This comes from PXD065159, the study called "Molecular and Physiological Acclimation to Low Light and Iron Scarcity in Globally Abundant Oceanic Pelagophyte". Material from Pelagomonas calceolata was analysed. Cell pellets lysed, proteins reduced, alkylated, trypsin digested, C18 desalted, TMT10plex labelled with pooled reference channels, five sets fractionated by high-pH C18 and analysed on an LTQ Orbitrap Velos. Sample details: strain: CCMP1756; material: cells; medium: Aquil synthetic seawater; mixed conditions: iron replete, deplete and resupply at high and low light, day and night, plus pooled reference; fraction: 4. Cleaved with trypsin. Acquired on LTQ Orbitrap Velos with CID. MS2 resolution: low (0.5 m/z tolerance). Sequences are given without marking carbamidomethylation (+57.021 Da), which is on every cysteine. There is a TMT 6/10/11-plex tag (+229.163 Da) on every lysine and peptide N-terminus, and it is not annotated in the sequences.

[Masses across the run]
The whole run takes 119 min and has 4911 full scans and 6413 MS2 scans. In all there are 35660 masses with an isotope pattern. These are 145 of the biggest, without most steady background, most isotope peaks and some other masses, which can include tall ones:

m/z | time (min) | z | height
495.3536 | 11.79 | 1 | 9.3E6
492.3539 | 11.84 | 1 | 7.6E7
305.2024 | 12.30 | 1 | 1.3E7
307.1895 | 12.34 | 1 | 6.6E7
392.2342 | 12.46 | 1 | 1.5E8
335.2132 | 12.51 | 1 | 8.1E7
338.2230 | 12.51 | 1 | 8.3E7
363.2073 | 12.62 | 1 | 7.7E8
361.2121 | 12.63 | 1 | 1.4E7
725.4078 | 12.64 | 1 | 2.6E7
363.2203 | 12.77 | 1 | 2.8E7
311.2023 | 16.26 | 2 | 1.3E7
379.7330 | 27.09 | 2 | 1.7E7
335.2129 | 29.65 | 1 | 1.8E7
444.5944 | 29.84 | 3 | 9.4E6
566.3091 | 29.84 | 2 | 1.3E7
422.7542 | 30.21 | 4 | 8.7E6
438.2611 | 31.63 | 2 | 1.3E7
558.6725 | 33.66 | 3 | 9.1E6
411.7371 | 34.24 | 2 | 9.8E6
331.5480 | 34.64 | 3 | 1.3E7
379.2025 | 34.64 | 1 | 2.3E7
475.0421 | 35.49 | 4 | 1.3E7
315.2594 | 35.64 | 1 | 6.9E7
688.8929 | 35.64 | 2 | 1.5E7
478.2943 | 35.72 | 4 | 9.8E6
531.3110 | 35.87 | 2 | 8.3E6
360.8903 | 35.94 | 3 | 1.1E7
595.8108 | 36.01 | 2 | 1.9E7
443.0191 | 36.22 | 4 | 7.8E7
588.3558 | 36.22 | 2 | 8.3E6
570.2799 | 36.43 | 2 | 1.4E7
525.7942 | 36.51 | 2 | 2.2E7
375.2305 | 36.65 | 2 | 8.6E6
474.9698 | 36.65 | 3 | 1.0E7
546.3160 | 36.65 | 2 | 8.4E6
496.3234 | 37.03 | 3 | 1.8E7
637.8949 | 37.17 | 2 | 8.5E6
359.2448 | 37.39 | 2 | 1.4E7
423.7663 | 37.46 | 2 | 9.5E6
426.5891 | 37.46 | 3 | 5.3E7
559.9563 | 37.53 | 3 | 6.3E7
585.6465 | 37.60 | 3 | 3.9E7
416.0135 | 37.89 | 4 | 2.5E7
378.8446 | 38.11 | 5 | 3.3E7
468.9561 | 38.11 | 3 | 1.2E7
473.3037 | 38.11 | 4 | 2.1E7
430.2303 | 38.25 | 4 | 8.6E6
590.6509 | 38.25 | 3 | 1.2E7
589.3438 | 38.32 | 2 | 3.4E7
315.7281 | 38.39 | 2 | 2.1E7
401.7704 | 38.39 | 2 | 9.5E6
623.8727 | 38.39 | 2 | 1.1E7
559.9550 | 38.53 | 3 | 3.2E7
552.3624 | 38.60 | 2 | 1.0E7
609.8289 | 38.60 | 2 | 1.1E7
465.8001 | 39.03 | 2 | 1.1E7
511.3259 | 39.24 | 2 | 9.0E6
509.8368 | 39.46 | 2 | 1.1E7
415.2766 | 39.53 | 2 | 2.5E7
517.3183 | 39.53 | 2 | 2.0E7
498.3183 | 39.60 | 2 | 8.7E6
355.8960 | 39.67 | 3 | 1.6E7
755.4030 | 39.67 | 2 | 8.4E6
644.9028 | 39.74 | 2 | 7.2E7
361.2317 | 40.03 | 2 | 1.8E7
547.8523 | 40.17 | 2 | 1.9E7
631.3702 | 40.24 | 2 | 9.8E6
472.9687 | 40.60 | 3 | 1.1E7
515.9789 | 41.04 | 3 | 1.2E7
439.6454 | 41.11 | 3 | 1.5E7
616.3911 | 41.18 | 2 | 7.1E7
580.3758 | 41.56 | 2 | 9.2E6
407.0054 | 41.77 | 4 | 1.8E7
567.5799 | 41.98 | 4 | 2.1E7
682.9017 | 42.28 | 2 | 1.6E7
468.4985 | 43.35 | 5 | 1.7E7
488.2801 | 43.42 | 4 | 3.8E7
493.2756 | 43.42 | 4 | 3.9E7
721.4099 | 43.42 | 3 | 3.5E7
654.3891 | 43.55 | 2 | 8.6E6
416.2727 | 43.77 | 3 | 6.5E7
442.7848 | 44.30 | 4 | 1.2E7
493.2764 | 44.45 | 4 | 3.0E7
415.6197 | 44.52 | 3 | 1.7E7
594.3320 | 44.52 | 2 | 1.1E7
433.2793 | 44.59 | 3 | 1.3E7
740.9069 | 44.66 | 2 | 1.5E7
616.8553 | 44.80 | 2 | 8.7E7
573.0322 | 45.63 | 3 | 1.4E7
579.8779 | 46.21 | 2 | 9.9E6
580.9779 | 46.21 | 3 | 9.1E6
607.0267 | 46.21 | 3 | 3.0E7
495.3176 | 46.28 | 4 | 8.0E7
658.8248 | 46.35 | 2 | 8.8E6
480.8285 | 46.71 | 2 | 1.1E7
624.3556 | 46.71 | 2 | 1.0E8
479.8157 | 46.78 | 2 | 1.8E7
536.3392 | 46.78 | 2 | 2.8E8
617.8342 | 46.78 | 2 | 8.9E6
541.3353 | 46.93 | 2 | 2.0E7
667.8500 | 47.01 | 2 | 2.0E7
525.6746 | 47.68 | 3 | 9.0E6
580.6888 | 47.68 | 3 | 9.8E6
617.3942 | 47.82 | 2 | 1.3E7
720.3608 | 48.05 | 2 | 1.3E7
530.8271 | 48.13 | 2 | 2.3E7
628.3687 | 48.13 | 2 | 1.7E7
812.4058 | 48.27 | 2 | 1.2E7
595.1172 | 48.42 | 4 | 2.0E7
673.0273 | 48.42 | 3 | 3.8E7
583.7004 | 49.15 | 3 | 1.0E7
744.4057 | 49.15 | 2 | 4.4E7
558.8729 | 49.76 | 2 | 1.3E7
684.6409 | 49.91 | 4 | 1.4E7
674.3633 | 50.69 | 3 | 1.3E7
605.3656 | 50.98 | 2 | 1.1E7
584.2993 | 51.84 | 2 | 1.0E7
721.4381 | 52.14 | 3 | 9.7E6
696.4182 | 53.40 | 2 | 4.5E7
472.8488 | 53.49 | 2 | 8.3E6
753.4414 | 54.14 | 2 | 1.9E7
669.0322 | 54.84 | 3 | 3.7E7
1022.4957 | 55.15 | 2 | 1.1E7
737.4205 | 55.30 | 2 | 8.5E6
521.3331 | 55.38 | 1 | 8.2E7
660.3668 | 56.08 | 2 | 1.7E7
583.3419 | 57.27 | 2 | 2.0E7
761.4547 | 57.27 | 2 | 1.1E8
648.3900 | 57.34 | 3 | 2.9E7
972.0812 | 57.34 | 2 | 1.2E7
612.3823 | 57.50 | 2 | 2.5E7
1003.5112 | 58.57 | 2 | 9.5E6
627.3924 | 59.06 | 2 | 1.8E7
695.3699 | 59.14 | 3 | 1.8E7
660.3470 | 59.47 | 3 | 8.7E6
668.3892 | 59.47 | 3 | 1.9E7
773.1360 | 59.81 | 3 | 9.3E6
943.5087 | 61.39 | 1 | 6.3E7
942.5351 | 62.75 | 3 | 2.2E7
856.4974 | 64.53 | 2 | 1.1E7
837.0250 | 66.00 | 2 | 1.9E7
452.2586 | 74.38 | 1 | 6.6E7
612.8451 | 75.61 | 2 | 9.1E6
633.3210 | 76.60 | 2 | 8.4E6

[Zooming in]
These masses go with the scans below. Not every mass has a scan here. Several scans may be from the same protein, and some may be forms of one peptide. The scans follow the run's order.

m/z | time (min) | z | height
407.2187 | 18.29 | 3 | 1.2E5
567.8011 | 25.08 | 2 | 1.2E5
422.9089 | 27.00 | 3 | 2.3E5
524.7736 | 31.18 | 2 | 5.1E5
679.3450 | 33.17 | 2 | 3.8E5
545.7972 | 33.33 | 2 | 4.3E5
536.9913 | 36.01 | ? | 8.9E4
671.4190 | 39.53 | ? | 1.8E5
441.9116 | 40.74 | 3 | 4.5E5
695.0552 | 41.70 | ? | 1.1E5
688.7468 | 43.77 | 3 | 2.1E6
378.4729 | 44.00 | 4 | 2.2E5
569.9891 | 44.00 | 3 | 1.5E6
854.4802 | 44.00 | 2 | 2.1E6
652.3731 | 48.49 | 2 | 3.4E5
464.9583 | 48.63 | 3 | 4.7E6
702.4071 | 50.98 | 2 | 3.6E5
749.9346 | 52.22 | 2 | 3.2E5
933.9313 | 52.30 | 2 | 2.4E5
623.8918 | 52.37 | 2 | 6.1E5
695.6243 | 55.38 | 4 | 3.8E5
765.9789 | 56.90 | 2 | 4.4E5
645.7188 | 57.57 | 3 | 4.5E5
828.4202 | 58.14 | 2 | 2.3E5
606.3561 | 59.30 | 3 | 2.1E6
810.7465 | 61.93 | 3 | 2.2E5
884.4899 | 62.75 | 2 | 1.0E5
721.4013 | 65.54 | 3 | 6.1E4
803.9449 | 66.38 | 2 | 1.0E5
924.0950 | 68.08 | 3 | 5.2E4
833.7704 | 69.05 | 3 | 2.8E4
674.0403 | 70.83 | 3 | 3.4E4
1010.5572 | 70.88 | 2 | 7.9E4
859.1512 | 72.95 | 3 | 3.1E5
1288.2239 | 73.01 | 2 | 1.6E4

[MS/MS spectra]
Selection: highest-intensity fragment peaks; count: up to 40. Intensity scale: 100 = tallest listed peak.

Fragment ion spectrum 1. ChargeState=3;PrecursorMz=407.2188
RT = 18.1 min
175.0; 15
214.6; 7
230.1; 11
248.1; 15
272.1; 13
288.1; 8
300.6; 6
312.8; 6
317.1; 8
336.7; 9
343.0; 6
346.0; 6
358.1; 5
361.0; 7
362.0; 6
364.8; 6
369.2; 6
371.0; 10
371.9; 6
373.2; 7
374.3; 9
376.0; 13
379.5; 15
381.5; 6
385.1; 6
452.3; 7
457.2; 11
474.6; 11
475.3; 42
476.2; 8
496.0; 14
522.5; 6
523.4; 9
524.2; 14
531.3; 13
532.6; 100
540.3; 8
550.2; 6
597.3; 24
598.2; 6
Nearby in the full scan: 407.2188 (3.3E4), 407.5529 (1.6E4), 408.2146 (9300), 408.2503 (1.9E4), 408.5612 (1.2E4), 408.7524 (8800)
Assignment: SASMGERPR
Confidence in the match: confident
Peak assignments: y1+ 175.0; y2+ 272.1; b1+ 317.1; y6++ 373.2; y8++ 452.3; b3-H2O+ 457.2; b7++ 474.6; b3+ 475.3; b3+ isotope 476.2; b8++ 523.4; y5-NH3+ 597.3; y5-NH3+ isotope 598.2

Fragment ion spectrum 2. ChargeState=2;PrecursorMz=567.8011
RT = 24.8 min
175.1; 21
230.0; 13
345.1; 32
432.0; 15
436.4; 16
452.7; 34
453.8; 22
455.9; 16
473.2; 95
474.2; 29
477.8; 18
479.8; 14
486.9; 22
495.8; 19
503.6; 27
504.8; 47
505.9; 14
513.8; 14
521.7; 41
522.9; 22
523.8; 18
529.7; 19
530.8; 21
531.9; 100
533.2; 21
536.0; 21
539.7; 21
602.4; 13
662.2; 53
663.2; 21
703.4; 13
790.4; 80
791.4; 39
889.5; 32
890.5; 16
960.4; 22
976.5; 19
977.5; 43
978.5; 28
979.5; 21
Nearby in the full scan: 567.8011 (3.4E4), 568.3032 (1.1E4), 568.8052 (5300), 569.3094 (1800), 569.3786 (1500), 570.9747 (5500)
Assignment: DSTEAGVAR
Confidence in the match: confident
Peak assignments: y1+ 175.1; y3+ or b1+ 345.1; y5+ 473.2; y5+ isotope 474.2; b3+ 533.2; y6+ 602.4; b4+ 662.2; b4+ isotope 663.2; y7+ 703.4; y8+ 790.4; y8+ isotope 791.4; b7+ 889.5; b7+ isotope 890.5; b8+ 960.4

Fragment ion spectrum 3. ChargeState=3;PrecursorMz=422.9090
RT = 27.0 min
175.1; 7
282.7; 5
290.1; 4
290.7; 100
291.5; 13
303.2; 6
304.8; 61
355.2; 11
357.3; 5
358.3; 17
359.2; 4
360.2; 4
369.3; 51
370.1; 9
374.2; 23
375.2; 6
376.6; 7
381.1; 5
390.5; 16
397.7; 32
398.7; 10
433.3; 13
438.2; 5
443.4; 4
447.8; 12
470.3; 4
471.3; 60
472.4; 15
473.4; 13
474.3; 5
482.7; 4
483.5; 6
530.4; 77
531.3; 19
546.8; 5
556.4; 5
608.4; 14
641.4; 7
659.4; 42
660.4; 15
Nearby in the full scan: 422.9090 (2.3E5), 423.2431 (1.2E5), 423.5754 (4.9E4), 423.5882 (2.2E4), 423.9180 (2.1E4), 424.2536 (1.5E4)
Assignment: QLHEGVAQR
Confidence in the match: confident
Peak assignments: y1+ 175.1; y2+ 303.2; b3++ 304.8; y3-NH3+ 357.3; b1+ 358.3; b1+ isotope 359.2; b4-H2O++ 360.2; b4++ 369.3; y3+ 374.2; y3+ isotope 375.2; b5++ 397.7; a2+ 443.4; b2+ 471.3; b2+ isotope 472.4; b7++ 482.7; y5+ 530.4; y5+ isotope 531.3; b8++ 546.8; b3+ 608.4; y6+ 659.4; y6+ isotope 660.4

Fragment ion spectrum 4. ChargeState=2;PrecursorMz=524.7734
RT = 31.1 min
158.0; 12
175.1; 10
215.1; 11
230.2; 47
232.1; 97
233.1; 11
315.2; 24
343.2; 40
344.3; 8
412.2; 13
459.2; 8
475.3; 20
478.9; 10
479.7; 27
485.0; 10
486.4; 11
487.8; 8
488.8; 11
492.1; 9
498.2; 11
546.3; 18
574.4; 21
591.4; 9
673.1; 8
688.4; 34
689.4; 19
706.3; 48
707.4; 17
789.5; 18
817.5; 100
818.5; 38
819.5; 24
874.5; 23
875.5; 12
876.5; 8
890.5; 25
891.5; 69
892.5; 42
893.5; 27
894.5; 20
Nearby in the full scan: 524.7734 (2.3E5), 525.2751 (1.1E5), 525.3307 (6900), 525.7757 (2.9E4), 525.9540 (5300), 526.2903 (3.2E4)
Assignment: ICANEGR
Confidence in the match: confident
Peak assignments: y1-NH3+ 158.0; y1+ 175.1; y2-NH3+ 215.1; y2+ 232.1; a1+ 315.2; b1+ 343.2; a2+ or y4+ 475.3; y5+ 546.3; b3+ 574.4; b4+ 688.4; b4+ isotope 689.4; y6+ 706.3; y6+ isotope 707.4; a5+ 789.5; b5+ 817.5; b5+ isotope 818.5; b6+ 874.5; b6+ isotope 875.5

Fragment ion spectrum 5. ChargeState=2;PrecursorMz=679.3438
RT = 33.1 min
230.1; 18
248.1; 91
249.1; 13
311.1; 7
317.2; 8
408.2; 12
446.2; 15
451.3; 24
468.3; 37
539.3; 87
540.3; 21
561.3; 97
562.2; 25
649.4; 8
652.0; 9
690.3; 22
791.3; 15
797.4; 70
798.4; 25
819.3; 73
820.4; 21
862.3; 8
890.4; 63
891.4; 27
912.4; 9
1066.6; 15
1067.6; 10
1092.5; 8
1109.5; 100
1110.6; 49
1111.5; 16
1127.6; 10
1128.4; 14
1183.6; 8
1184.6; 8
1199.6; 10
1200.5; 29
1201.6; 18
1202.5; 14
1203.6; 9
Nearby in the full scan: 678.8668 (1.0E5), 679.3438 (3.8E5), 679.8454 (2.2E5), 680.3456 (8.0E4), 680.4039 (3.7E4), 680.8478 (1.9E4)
Assignment: SEDEEAPPVR
Confidence in the match: confident
Peak assignments: b1+ 317.2; b2+ 446.2; y4-NH3+ 451.3; y4+ 468.3; y5+ 539.3; y5+ isotope 540.3; b3+ 561.3; b3+ isotope 562.2; b4+ 690.3; a5+ 791.3; y7+ 797.4; y7+ isotope 798.4; b5+ 819.3; b5+ isotope 820.4; a6+ 862.3; b6+ 890.4; b6+ isotope 891.4; y8+ 912.4; b8-H2O+ 1066.6; b8-H2O+ isotope 1067.6; b9+ 1183.6

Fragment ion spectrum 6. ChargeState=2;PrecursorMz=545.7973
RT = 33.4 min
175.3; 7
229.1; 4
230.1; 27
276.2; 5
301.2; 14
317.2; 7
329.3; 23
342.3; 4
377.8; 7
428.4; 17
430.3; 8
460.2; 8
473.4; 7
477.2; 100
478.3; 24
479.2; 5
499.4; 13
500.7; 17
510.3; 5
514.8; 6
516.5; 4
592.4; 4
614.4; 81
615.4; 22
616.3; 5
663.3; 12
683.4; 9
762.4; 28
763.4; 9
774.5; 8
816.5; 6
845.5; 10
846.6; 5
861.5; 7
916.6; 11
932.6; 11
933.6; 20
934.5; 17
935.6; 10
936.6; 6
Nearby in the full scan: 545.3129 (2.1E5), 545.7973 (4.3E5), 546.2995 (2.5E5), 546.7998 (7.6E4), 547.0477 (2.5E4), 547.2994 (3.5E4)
Assignment: VVADCAAR
Confidence in the match: confident
Peak assignments: y1+ 175.3; y2-NH3+ 229.1; a1+ 301.2; y3+ 317.2; b1+ 329.3; b2+ 428.4; y4-NH3+ 460.2; y4+ 477.2; y4+ isotope 478.3; b3+ 499.4; y5+ 592.4; b4+ 614.4; b4+ isotope 615.4; y6+ 663.3; y7+ 762.4; y7+ isotope 763.4; b5+ 774.5; b6+ 845.5; b6+ isotope 846.6; b7+ 916.6

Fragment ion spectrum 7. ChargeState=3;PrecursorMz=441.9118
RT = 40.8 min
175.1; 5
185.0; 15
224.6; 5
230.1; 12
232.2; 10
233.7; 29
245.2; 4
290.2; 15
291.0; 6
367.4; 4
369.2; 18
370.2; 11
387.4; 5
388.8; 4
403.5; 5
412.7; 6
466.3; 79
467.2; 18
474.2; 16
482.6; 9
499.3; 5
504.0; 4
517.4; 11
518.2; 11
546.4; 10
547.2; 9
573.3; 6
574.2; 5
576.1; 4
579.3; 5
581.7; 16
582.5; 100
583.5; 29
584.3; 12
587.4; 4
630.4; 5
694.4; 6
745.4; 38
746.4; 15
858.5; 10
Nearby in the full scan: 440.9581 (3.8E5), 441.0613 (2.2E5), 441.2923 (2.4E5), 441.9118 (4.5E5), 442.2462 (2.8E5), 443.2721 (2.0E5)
Assignment: AESLDLPHGR
Confidence in the match: confident
Peak assignments: y1+ 175.1; y3++ 185.0; y2+ 232.2; y4++ 233.7; y5++ 290.2; y3+ 369.2; y4+ 466.3; y4+ isotope 467.2; b3-H2O+ 499.3; b3+ 517.4; y5+ 579.3; b4+ 630.4; y6+ 694.4; b5+ 745.4; b5+ isotope 746.4; b6+ 858.5

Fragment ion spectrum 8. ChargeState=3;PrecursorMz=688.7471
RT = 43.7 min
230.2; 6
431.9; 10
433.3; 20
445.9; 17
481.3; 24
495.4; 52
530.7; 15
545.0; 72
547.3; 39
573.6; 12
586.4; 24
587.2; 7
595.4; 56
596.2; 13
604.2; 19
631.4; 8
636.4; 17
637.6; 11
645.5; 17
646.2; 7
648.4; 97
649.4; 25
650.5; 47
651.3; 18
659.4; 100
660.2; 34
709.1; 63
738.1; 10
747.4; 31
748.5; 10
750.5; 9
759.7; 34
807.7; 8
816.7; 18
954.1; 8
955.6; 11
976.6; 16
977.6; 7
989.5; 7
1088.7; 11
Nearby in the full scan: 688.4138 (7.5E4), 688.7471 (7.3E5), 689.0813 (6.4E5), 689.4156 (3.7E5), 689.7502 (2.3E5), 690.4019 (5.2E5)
Assignment: KESSVVTQVTNGK
Confidence in the match: confident
Peak assignments: y2+ 433.3; b4++ 445.9; b5++ 495.4; b6++ 545.0; y3+ 547.3; b7-H2O++ 586.4; b7++ 595.4; y10++ or y4-NH3+ 631.4; y4+ 648.4; y4+ isotope 649.4; b8-H2O++ 650.5; b8++ 659.4; b9++ 709.1; y5+ 747.4; y5+ isotope 748.5; b10-H2O++ 750.5; b10++ 759.7; b11++ 816.7; y7+ 976.6; y7+ isotope 977.6; b5+ 989.5; b6+ 1088.7

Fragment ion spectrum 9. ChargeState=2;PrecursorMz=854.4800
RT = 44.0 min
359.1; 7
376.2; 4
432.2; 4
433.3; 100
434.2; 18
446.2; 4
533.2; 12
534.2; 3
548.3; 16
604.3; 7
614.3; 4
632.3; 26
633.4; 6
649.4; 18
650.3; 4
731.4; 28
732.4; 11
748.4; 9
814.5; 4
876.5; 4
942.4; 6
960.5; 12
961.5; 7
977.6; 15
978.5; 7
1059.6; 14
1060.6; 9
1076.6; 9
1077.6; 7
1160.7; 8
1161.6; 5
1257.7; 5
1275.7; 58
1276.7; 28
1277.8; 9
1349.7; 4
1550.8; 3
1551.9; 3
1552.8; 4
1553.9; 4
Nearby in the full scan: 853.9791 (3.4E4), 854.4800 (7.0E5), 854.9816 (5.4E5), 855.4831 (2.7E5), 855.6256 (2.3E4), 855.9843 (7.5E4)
Assignment: ESSVVTQVTN[Deamidated]GK
Confidence in the match: confident
Peak assignments: b1+ 359.1; y1+ 376.2; y2+ 433.3; y2+ isotope 434.2; b2+ 446.2; b3+ 533.2; b3+ isotope 534.2; y3+ 548.3; a4+ 604.3; b4-H2O+ 614.3; b4+ 632.3; b4+ isotope 633.4; y4+ 649.4; y4+ isotope 650.3; b5+ 731.4; b5+ isotope 732.4; y5+ 748.4; b6-H2O+ 814.5; y6+ 876.5; b7-H2O+ 942.4; b7+ 960.5; b7+ isotope 961.5; y7+ 977.6; y7+ isotope 978.5; b8+ 1059.6; b8+ isotope 1060.6; y8+ 1076.6; y8+ isotope 1077.6; b9+ 1160.7; b9+ isotope 1161.6; b10-H2O+ 1257.7; b10+ 1275.7; b10+ isotope 1276.7; y11+ 1349.7

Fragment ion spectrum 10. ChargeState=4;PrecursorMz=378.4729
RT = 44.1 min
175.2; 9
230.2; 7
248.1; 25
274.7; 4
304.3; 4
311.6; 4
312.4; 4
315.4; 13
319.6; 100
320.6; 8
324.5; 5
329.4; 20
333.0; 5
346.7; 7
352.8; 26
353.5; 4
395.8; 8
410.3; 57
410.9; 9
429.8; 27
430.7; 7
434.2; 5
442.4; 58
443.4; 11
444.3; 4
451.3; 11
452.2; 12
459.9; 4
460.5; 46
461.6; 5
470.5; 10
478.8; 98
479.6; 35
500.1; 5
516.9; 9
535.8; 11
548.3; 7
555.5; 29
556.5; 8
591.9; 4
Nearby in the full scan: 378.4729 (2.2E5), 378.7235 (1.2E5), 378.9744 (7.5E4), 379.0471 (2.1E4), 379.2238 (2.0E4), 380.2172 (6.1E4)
Assignment: VLLHDRPFER
Confidence in the match: confident
Peak assignments: y1+ 175.2; y4++ 274.7; y2+ 304.3; y7+++ 319.6; b1+ 329.4; y5++ 352.8; y6++ 410.3; b2+ 442.4; b2+ isotope 443.4; y3+ 451.3; y7++ 478.8; y8++ 535.8; y4+ 548.3; b3+ 555.5; b3+ isotope 556.5; y9++ 591.9

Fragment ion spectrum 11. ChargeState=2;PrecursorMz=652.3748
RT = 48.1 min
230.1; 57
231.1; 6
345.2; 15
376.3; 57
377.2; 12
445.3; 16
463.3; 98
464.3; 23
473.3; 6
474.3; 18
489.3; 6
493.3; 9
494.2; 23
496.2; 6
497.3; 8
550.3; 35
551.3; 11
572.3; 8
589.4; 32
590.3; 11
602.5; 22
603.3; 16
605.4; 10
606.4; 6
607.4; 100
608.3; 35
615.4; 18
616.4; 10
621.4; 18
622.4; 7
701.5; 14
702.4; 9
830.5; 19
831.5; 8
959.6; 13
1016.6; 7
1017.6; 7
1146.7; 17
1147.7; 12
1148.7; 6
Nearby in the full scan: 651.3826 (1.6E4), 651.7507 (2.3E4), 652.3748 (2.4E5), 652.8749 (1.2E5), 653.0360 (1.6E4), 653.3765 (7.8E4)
Assignment: GTTLVEEGLR
Confidence in the match: fairly confident
Peak assignments: y3+ 345.2; y4+ 474.3; b3+ 489.3; b4+ 602.5; y5+ 603.3; b5+ 701.5; y6+ 702.4; b6+ 830.5; b6+ isotope 831.5; b7+ 959.6; b8+ 1016.6

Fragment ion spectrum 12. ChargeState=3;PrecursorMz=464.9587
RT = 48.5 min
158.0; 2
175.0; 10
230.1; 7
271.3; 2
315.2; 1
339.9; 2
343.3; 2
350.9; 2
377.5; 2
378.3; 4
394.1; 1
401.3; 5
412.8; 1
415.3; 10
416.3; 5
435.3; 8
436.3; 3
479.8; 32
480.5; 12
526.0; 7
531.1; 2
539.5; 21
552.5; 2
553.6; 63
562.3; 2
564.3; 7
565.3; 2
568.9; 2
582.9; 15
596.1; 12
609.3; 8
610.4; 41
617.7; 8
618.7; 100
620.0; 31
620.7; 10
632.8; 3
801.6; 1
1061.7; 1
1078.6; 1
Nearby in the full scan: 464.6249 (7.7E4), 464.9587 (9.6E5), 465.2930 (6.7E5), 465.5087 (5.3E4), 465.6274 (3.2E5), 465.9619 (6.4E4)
Assignment: LKEEFIR
Confidence in the match: fairly confident
Could also be: IKEEFIR [doubtful]
Leucine and isoleucine cannot be told apart here.
Peak assignments, assuming the first: y1+ 175.0; b3++ 415.3; y3+ 435.3; y3+ isotope 436.3; b4++ 479.8; y6++ 526.0; b5++ 553.6; y4+ 564.3; y4+ isotope 565.3; b6++ 610.4

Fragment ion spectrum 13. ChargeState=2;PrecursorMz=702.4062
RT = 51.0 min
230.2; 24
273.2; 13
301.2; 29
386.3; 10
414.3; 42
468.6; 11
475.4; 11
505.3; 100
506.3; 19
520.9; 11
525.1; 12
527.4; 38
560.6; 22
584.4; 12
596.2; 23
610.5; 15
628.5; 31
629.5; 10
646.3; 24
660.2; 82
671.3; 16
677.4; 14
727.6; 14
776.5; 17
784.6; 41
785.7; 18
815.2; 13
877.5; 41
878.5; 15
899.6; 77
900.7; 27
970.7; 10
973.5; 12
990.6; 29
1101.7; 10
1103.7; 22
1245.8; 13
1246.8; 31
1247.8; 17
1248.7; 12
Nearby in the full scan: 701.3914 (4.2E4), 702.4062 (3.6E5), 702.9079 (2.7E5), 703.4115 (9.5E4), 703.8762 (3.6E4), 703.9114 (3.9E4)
Assignment: ALLTVGDATSAR
Confidence in the match: confident
Peak assignments: a1+ 273.2; b1+ 301.2; a2+ 386.3; b2+ 414.3; y5+ 505.3; y5+ isotope 506.3; b3+ 527.4; b4-H2O+ 610.5; b4+ 628.5; b4+ isotope 629.5; y7+ 677.4; b5+ 727.6; y8+ 776.5; b6+ 784.6; b6+ isotope 785.7; y9+ 877.5; y9+ isotope 878.5; b7+ 899.6; b7+ isotope 900.7; b8+ 970.7; y10-NH3+ 973.5; y10+ 990.6; y11+ 1103.7

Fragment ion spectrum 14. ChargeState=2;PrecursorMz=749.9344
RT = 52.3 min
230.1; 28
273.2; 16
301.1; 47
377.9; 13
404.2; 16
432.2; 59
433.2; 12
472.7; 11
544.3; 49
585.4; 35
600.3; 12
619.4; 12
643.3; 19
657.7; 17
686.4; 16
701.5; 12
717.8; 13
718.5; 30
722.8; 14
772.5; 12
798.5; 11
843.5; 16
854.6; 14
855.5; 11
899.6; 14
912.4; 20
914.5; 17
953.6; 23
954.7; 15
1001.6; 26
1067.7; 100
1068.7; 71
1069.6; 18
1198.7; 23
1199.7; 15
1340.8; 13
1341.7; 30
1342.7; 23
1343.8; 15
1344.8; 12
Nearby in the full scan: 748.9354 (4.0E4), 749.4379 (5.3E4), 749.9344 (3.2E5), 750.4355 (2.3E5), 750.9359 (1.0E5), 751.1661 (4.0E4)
Assignment: AMPATAAASPLLR
Confidence in the match: confident
Peak assignments: a1+ 273.2; b1+ 301.1; a2+ 404.2; b2+ 432.2; b2+ isotope 433.2; y5+ 585.4; b4+ 600.3; b5+ 701.5; b6+ 772.5; y8+ 798.5; b7+ 843.5; y9+ 899.6; b8+ 914.5; y10-NH3+ 953.6; y10-NH3+ isotope 954.7; b9+ 1001.6; y11+ 1067.7; y11+ isotope 1068.7; y12+ 1198.7; y12+ isotope 1199.7

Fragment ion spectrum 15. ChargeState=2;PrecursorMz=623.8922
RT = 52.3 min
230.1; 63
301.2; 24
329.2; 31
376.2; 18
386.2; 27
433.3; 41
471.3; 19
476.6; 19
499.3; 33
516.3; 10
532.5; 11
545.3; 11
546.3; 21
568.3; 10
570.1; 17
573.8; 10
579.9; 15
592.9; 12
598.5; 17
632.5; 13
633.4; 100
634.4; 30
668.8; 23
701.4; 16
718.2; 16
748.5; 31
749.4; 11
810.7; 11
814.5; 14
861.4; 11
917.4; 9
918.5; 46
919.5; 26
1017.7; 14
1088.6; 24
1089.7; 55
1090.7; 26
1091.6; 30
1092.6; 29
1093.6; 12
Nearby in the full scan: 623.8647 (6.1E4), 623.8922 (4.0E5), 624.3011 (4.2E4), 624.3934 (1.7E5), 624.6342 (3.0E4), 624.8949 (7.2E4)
Assignment: VGLDSLGK
Confidence in the match: confident
Peak assignments: a1+ 301.2; b1+ 329.2; y1+ 376.2; b2+ 386.2; y2+ 433.3; a3+ 471.3; b3+ 499.3; y3+ 546.3; y4+ 633.4; y4+ isotope 634.4; b5+ 701.4; y5+ 748.5; y5+ isotope 749.4; b6+ 814.5; y6+ 861.4; y7+ 918.5; y7+ isotope 919.5

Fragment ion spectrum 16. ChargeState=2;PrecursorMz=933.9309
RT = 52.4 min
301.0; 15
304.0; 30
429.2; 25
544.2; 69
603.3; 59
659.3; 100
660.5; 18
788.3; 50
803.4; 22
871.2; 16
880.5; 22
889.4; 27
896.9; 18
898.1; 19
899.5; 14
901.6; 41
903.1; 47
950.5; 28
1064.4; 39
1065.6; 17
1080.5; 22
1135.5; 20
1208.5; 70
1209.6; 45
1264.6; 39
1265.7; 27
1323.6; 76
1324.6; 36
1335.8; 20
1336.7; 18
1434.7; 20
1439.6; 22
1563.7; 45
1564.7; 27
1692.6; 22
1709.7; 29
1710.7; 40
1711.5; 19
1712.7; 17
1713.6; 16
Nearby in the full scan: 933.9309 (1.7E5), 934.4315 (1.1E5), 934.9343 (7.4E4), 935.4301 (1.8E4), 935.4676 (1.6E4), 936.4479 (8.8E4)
Assignment: AQDDEEFAEAVEER
Confidence in the match: confident
Peak assignments: b1+ 301.0; y2+ 304.0; b2+ 429.2; b3+ 544.2; y5+ 603.3; b4+ 659.3; b4+ isotope 660.5; b5+ 788.3; y7+ 803.4; a6+ 889.4; y8+ 950.5; b7+ 1064.4; b7+ isotope 1065.6; b8+ 1135.5; y10+ 1208.5; y10+ isotope 1209.6; b9+ 1264.6; b9+ isotope 1265.7; y11+ 1323.6; y11+ isotope 1324.6; b10+ 1335.8; b10+ isotope 1336.7; b11+ 1434.7; b12+ 1563.7; b12+ isotope 1564.7; b13+ 1692.6

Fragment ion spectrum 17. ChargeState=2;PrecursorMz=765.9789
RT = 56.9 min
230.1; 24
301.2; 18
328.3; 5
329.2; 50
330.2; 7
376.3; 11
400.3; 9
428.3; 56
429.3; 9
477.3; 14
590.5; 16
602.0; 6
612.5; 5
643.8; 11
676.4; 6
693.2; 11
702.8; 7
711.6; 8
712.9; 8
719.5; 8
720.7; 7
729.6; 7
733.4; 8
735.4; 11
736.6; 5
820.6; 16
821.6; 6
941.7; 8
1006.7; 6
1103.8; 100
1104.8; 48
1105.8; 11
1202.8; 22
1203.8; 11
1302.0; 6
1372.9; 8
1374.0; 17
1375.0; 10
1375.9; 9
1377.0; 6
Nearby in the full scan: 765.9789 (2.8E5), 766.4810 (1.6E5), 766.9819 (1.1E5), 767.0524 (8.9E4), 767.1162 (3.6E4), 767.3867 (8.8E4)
Assignment: VVPSVTELTK
Confidence in the match: confident
Peak assignments: a1+ 301.2; b1+ 329.2; y1+ 376.3; a2+ 400.3; b2+ 428.3; b2+ isotope 429.3; y2+ 477.3; y3+ 590.5; y9++ 602.0; b4+ 612.5; b5+ 711.6; y4+ 719.5; y5+ 820.6; y5+ isotope 821.6; b7+ 941.7; y7+ 1006.7; y8+ 1103.8; y8+ isotope 1104.8; y9+ 1202.8; y9+ isotope 1203.8

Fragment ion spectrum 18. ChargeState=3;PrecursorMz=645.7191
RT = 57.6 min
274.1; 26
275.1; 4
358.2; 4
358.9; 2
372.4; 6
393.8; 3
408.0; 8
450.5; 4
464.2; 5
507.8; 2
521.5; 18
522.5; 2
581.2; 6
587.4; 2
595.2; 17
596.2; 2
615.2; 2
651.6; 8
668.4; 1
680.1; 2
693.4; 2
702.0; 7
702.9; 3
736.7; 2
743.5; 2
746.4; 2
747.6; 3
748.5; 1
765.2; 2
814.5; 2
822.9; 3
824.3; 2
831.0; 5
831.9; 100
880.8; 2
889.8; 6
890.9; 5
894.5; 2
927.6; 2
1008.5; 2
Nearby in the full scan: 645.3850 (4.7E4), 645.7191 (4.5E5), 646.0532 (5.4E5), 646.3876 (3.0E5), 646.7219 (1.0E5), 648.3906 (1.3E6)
Assignment: KGVAINFLTSGDVR
Confidence in the match: confident
Peak assignments: y2+ 274.1; b3++ 372.4; b4++ 408.0; b5++ 464.2; b6++ 521.5; b7++ 595.2; b8++ 651.6; b9++ 702.0; y7+ 747.6; y7+ isotope 748.5; b4+ 814.5; b12++ 831.9

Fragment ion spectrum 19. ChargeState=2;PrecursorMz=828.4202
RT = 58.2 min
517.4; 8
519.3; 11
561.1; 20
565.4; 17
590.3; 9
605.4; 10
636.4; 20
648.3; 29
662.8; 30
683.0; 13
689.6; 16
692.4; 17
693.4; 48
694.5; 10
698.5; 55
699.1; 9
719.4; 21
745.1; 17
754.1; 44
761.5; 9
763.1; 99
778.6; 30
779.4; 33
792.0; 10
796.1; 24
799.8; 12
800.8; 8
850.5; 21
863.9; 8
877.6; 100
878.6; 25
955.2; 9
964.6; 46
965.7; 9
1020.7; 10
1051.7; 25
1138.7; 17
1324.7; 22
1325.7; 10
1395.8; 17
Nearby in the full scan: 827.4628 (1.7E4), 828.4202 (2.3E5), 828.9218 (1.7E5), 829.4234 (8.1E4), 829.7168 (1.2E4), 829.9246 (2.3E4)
Assignment: ATYAGLASSSGEAEL
Confidence in the match: confident
Peak assignments: b3+ 565.4; y6+ 605.4; b4+ 636.4; y7+ 692.4; b5+ 693.4; b5+ isotope 694.5; a6+ 778.6; y8+ 779.4; y9+ 850.5; b7+ 877.6; b7+ isotope 878.6; b8+ 964.6; b8+ isotope 965.7; y11+ 1020.7; b9+ 1051.7; b10+ 1138.7; b12+ 1324.7; b12+ isotope 1325.7; b13+ 1395.8

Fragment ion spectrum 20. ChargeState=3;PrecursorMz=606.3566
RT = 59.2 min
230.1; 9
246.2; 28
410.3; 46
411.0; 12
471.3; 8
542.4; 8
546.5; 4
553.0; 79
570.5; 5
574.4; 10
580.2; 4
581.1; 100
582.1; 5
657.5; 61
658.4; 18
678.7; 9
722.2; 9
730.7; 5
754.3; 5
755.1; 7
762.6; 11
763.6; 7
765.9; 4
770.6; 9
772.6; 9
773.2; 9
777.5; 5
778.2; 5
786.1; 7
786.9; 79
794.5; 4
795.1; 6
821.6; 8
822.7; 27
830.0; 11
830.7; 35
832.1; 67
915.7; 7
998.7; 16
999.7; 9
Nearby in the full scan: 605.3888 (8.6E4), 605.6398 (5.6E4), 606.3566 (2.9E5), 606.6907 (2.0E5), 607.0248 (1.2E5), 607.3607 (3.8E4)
Assignment: GALADLIDKSEAR
Confidence in the match: confident
Peak assignments: y2+ 246.2; y5++ 410.3; b3+ 471.3; b4+ 542.4; y8++ 581.1; b5+ 657.5; b5+ isotope 658.4; b9++ 678.7; b10++ 722.2; y11++ 730.7; y12++ 765.9; b6+ 770.6; b11-H2O++ 777.5; b11++ 786.9; b8+ 998.7; b8+ isotope 999.7

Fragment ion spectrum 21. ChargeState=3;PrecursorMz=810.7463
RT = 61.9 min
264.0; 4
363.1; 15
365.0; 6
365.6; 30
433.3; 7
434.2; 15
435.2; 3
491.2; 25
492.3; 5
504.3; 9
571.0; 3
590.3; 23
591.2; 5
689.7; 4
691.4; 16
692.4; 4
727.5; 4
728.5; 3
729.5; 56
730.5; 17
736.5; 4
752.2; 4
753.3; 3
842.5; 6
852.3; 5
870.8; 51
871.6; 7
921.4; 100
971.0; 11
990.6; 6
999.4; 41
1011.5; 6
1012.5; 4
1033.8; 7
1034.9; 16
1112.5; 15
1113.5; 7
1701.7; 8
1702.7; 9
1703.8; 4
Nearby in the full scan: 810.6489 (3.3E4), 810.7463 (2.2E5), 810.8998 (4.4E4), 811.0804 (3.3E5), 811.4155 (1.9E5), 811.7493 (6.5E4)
Assignment: unassigned

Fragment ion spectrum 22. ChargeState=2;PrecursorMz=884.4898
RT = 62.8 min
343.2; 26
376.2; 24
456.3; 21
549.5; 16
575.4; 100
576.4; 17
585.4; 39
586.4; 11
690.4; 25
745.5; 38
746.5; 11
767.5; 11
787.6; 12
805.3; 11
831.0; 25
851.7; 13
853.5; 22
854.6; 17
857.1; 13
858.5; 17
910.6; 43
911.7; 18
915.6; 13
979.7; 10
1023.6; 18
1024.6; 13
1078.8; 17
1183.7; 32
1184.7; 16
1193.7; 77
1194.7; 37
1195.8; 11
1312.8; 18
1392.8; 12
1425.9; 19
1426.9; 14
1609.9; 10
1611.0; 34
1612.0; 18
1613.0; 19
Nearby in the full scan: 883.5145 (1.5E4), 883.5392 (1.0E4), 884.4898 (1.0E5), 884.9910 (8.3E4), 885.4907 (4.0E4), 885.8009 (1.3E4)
Assignment: LLECLGYDAQK
Confidence in the match: confident
Peak assignments: b1+ 343.2; y1+ 376.2; b2+ 456.3; y3+ 575.4; y3+ isotope 576.4; b3+ 585.4; b3+ isotope 586.4; y4+ 690.4; b4+ 745.5; b4+ isotope 746.5; y5+ 853.5; b5+ 858.5; y6+ 910.6; y6+ isotope 911.7; b6+ 915.6; y7+ 1023.6; y7+ isotope 1024.6; b7+ 1078.8; y8+ 1183.7; y8+ isotope 1184.7; b8+ 1193.7; b8+ isotope 1194.7; y9+ 1312.8; b10+ 1392.8; y10+ 1425.9; y10+ isotope 1426.9

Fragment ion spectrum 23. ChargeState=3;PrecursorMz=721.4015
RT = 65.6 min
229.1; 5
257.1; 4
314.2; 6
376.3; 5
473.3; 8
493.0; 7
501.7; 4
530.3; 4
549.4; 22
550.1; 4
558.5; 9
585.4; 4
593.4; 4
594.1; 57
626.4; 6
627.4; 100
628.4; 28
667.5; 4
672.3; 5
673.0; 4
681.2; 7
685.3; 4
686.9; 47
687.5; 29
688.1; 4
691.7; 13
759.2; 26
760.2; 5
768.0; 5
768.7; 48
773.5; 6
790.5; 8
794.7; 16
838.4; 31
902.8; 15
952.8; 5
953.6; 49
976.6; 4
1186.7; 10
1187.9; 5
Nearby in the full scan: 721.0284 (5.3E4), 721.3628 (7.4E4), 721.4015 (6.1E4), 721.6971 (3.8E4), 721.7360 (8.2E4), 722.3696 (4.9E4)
Assignment: TVEDVGATLAWYPGPK
Confidence in the match: fairly confident
Peak assignments: y4++ 314.2; y1+ 376.3; y2+ 473.3; b8-H2O++ 493.0; b8++ 501.7; y3+ 530.3; b9-H2O++ 549.4; b9++ 558.5; b10++ 594.1; y4+ 627.4; y4+ isotope 628.4; b11++ 686.9; b12++ 768.7; b5+ 773.5; y5+ 790.5; y6+ 976.6; b10+ 1186.7; b10+ isotope 1187.9

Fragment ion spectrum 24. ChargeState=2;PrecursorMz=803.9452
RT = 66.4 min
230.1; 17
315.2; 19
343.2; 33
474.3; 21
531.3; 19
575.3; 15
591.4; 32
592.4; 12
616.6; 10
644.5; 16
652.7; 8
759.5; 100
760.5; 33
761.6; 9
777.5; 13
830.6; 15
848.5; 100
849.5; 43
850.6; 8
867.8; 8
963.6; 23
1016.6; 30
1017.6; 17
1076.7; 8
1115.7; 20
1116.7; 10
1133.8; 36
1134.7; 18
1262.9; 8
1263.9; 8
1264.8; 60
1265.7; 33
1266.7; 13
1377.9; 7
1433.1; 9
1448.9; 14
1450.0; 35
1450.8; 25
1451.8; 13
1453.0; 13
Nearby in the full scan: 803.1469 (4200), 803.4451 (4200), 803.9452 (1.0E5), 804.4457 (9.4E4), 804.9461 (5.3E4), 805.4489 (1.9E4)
Assignment: IMGLDAGEVFVAR
Confidence in the match: confident
Peak assignments: b1+ 343.2; b2+ 474.3; b3+ 531.3; y5+ 591.4; y5+ isotope 592.4; a4+ 616.6; b4+ 644.5; b5+ 759.5; b5+ isotope 760.5; y7+ 777.5; b6+ 830.6; y8+ 848.5; y8+ isotope 849.5; y9+ 963.6; b8+ 1016.6; b8+ isotope 1017.6; y10+ 1076.7; b9+ 1115.7; y11+ 1133.8; y11+ isotope 1134.7; b10+ 1262.9; y12+ 1264.8; y12+ isotope 1265.7

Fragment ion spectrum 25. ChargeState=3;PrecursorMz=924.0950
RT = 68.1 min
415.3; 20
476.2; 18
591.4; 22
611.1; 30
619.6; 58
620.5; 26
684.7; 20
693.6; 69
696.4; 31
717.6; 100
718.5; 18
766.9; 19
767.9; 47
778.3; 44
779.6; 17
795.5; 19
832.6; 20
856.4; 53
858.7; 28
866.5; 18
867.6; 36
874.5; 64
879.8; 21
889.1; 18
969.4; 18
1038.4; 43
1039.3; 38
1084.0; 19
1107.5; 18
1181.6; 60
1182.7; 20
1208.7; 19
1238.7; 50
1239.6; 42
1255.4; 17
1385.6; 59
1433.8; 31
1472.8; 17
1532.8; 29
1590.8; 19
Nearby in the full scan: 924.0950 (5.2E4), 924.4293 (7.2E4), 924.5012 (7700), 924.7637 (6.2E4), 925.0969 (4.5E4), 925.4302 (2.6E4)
Assignment: AFGGDTPYSIM[Oxidation]FGPDLCGYDVSR
Confidence in the match: confident
Peak assignments: y4+ 476.2; y10++ 591.4; y11++ 619.6; b11++ or y12++ 693.6; y6+ 696.4; y13++ or b12++ 766.9; b6+ 778.3; b13++ 795.5; y7+ 856.4; y8+ 969.4; b17++ or b8+ 1038.4; b9-H2O+ 1107.5; y10+ 1181.6; y10+ isotope 1182.7; b10+ or y11+ 1238.7; b21++ 1255.4; y12+ 1385.6; b12+ or y13+ 1532.8

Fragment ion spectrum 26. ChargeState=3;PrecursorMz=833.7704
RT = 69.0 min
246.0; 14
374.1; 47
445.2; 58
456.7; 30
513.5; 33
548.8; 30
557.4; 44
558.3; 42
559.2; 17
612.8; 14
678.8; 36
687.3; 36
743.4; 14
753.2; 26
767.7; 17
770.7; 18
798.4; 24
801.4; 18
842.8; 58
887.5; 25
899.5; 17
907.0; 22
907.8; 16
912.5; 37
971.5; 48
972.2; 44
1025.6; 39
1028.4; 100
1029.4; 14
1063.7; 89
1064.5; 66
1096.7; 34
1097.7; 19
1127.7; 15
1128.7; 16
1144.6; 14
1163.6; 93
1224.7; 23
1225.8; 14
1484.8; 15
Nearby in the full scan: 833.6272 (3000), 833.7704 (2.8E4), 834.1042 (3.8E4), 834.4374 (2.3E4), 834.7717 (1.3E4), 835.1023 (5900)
Assignment: LLTPEEIAQMEQAEELAQAR
Confidence in the match: confident
Peak assignments: y2+ 246.0; y3+ 374.1; y4+ 445.2; b7++ 513.5; b8++ 548.8; b3+ 557.4; y5+ 558.3; y5+ isotope 559.2; b10++ 678.8; y6+ 687.3; y7-H2O+ or b12-H2O++ 798.4; b13++ 842.8; y8+ 887.5; b14++ 907.0; b6+ 912.5; b15++ 971.5; y17++ 972.2; b7+ 1025.6; b16++ 1028.4; b17++ 1063.7; b8+ 1096.7; b8+ isotope 1097.7; b18++ 1127.7; y10+ 1144.6; b9+ 1224.7; b9+ isotope 1225.8; b11+ 1484.8

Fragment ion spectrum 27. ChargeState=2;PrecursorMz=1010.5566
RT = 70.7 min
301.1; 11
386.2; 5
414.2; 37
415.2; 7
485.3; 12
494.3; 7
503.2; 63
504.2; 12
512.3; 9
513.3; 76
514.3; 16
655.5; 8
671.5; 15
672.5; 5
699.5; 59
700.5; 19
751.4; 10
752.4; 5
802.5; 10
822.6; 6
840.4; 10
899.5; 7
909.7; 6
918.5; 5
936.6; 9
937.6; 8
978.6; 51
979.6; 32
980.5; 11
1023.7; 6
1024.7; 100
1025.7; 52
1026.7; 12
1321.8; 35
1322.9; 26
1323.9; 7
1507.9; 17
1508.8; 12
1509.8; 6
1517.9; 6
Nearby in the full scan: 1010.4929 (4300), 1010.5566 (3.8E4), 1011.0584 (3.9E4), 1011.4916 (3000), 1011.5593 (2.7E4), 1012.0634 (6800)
Assignment: ALVWPLDPPLADAGEAR
Confidence in the match: confident
Peak assignments: b1+ 301.1; a2+ 386.2; b2+ 414.2; a3+ or y5-H2O+ 485.3; y5+ 503.2; y5+ isotope 504.2; b3+ 513.3; b3+ isotope 514.3; a4+ 671.5; b4+ 699.5; b4+ isotope 700.5; y8+ 802.5; y9+ 899.5; b6+ 909.7; b7+ 1024.7; b7+ isotope 1025.7; y13+ 1321.8; y13+ isotope 1322.9; y14+ 1507.9; y14+ isotope 1508.8; b12+ 1517.9

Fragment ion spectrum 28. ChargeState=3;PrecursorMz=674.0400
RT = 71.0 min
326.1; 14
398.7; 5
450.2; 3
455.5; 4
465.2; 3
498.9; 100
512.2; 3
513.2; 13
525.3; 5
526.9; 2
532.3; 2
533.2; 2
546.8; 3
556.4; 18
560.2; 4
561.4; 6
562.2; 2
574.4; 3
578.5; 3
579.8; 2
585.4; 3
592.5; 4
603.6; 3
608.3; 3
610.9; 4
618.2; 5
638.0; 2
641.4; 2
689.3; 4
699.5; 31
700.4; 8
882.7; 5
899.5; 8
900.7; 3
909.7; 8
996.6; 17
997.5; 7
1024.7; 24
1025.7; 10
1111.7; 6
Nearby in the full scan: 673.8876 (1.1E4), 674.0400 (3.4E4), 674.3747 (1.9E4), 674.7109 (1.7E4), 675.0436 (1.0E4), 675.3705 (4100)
The same neutral mass as scan 27, at another charge and at about the same time. Shared peaks include scan 27's b4+, b6+, b7+ and y9+.
Assignment: ALVWPLDPPLADAGEAR
Confidence in the match: fairly confident
Peak assignments: y9++ 450.2; y10++ 498.9; b3+ or b7++ 513.2; y11++ 556.4; b8++ 561.4; y7+ 689.3; b4+ 699.5; b4+ isotope 700.4; y9+ 899.5; y9+ isotope 900.7; b6+ 909.7; y10+ 996.6; y10+ isotope 997.5; b7+ 1024.7; b7+ isotope 1025.7; y11+ 1111.7

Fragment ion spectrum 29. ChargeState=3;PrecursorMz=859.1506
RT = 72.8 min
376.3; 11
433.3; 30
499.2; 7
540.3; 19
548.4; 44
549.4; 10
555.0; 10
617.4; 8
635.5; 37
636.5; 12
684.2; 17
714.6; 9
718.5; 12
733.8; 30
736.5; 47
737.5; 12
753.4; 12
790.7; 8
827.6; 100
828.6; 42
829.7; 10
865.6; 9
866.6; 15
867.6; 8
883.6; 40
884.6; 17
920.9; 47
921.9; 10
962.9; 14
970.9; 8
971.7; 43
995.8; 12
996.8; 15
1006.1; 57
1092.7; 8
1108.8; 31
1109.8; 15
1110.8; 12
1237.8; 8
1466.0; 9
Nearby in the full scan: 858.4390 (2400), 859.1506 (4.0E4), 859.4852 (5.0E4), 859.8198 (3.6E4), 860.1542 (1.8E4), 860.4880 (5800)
Assignment: LGVTNIPAIEEVNLFTSDGK
Confidence in the match: confident
Peak assignments: y1+ 376.3; y2+ 433.3; y7++ 499.2; y3+ 548.4; y3+ isotope 549.4; b9++ 555.0; y4-H2O+ 617.4; y4+ 635.5; y4+ isotope 636.5; b11++ 684.2; b5+ 714.6; y5-H2O+ 718.5; b12++ 733.8; y5+ 736.5; y5+ isotope 737.5; b13++ 790.7; b6+ 827.6; b6+ isotope 828.6; y6-H2O+ 865.6; y6+ 883.6; y6+ isotope 884.6; b15++ 920.9; b8+ 995.8; y7+ 996.8; y8-H2O+ 1092.7; b9+ 1108.8; b9+ isotope 1109.8; b10+ 1237.8; b12+ 1466.0

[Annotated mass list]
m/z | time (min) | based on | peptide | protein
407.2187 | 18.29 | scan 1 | SASMGERPR | RRM domain-containing protein (A0A7S3ZS12)
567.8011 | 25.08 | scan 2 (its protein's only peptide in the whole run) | DSTEAGVAR | Carboxypeptidase (A0A8J2WUG1) (rests on one peptide)
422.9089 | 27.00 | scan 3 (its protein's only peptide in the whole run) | QLHEGVAQR | Uncharacterized protein (A0A8J2X196) (rests on one peptide)
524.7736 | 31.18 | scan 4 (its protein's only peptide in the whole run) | ICANEGR | Anaphase-promoting complex subunit 4 WD40 domain-containing protein (A0A7S3ZYU1) (rests on one peptide)
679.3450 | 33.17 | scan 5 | SEDEEAPPVR | AAA+ ATPase domain-containing protein (A0A8J2WZ47)
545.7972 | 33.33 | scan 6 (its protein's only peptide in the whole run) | VVADCAAR | Uncharacterized protein (A0A7S4A4S4) (rests on one peptide)
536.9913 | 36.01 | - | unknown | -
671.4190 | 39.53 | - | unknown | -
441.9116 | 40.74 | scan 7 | AESLDLPHGR | AAA+ ATPase domain-containing protein (A0A8J2WZ47)
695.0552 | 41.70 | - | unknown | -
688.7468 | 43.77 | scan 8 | KESSVVTQVTNGK | Cytochrome c-553 (A0A7S3ZWI2)
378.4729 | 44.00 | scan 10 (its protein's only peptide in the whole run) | VLLHDRPFER | GMP phosphodiesterase delta subunit domain-containing protein (A0A7S4A600) (rests on one peptide)
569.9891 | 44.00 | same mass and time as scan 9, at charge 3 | ESSVVTQVTN[Deamidated]GK | Cytochrome c-553 (A0A7S3ZWI2)
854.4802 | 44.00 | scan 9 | ESSVVTQVTN[Deamidated]GK | Cytochrome c-553 (A0A7S3ZWI2)
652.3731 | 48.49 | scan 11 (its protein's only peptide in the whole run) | GTTLVEEGLR | PABS domain-containing protein (A0A8J2X1I6) (rests on one peptide)
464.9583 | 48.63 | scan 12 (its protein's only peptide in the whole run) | LKEEFIR | Uncharacterized protein (A0A7S3ZLD1) (rests on one peptide)
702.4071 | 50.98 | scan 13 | ALLTVGDATSAR | RRM domain-containing protein (A0A7S3ZS12)
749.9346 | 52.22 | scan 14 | AMPATAAASPLLR | RRM domain-containing protein (A0A7S3ZS12)
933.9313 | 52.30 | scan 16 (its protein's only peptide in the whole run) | AQDDEEFAEAVEER | Uncharacterized protein (A0A7S4E896) (rests on one peptide)
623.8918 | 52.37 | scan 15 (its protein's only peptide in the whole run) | VGLDSLGK | DUF1275 domain-containing protein (A0A7S4A041) (rests on one peptide)
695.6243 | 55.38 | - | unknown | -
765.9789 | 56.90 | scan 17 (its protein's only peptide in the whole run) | VVPSVTELTK | Arf-GAP domain-containing protein (A0A8J2WV21) (rests on one peptide)
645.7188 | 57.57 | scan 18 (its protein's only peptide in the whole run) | KGVAINFLTSGDVR | RNA helicase (A0A8J2SPN6) (rests on one peptide)
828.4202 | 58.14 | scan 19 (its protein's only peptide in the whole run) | ATYAGLASSSGEAEL | Sulfatase N-terminal domain-containing protein (A0A8J2SGH0) (rests on one peptide)
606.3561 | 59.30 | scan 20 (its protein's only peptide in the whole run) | GALADLIDKSEAR | Cytochrome c peroxidase, mitochondrial (A0A8J2X351) (rests on one peptide)
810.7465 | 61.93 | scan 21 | unknown | -
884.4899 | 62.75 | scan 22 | LLECLGYDAQK | WW domain-containing protein (A0A8J2SIV6)
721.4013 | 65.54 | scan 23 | TVEDVGATLAWYPGPK | WW domain-containing protein (A0A8J2SIV6)
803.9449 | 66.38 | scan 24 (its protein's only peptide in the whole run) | IMGLDAGEVFVAR | Carbonic anhydrase (A0A8J2T280) (rests on one peptide)
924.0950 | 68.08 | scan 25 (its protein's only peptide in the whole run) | AFGGDTPYSIM[Oxidation]FGPDLCGYDVSR | Calreticulin (A0A7S4E3Y0) (rests on one peptide)
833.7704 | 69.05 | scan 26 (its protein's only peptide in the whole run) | LLTPEEIAQMEQAEELAQAR | SAP domain-containing protein (A0A8J2X162) (rests on one peptide)
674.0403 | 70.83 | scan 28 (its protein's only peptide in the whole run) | ALVWPLDPPLADAGEAR | DUF2470 domain-containing protein (A0A7S4A898) (rests on one peptide)
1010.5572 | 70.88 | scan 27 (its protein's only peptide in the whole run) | ALVWPLDPPLADAGEAR | DUF2470 domain-containing protein (A0A7S4A898) (rests on one peptide)
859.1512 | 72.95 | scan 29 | LGVTNIPAIEEVNLFTSDGK | Nascent polypeptide-associated complex subunit beta (A0A8J2WZC4)
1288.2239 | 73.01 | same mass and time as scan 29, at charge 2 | LGVTNIPAIEEVNLFTSDGK | Nascent polypeptide-associated complex subunit beta (A0A8J2WZC4)

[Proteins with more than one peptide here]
- Scans 1, 13 and 14: 3 peptides of RRM domain-containing protein (PCAL00307_LOCUS7203, A0A7S3ZS12). These scans cover residues 333-341, 455-466 and 592-604 of its 685 residues.
- Scans 5 and 7: 2 peptides of AAA+ ATPase domain-containing protein (PECAL_4P05640, A0A8J2WZ47). These scans cover residues 293-302 and 334-343 of its 516 residues.
- Scans 8 and 9: 2 peptides of Cytochrome c-553 (PCAL00307_LOCUS11622, A0A7S3ZWI2). These scans cover residues 219-231 of its 264 residues.
- Scans 22 and 23: 2 peptides of WW domain-containing protein (PECAL_4P01620, A0A8J2SIV6). These scans cover residues 6-21 and 479-489 of its 1105 residues.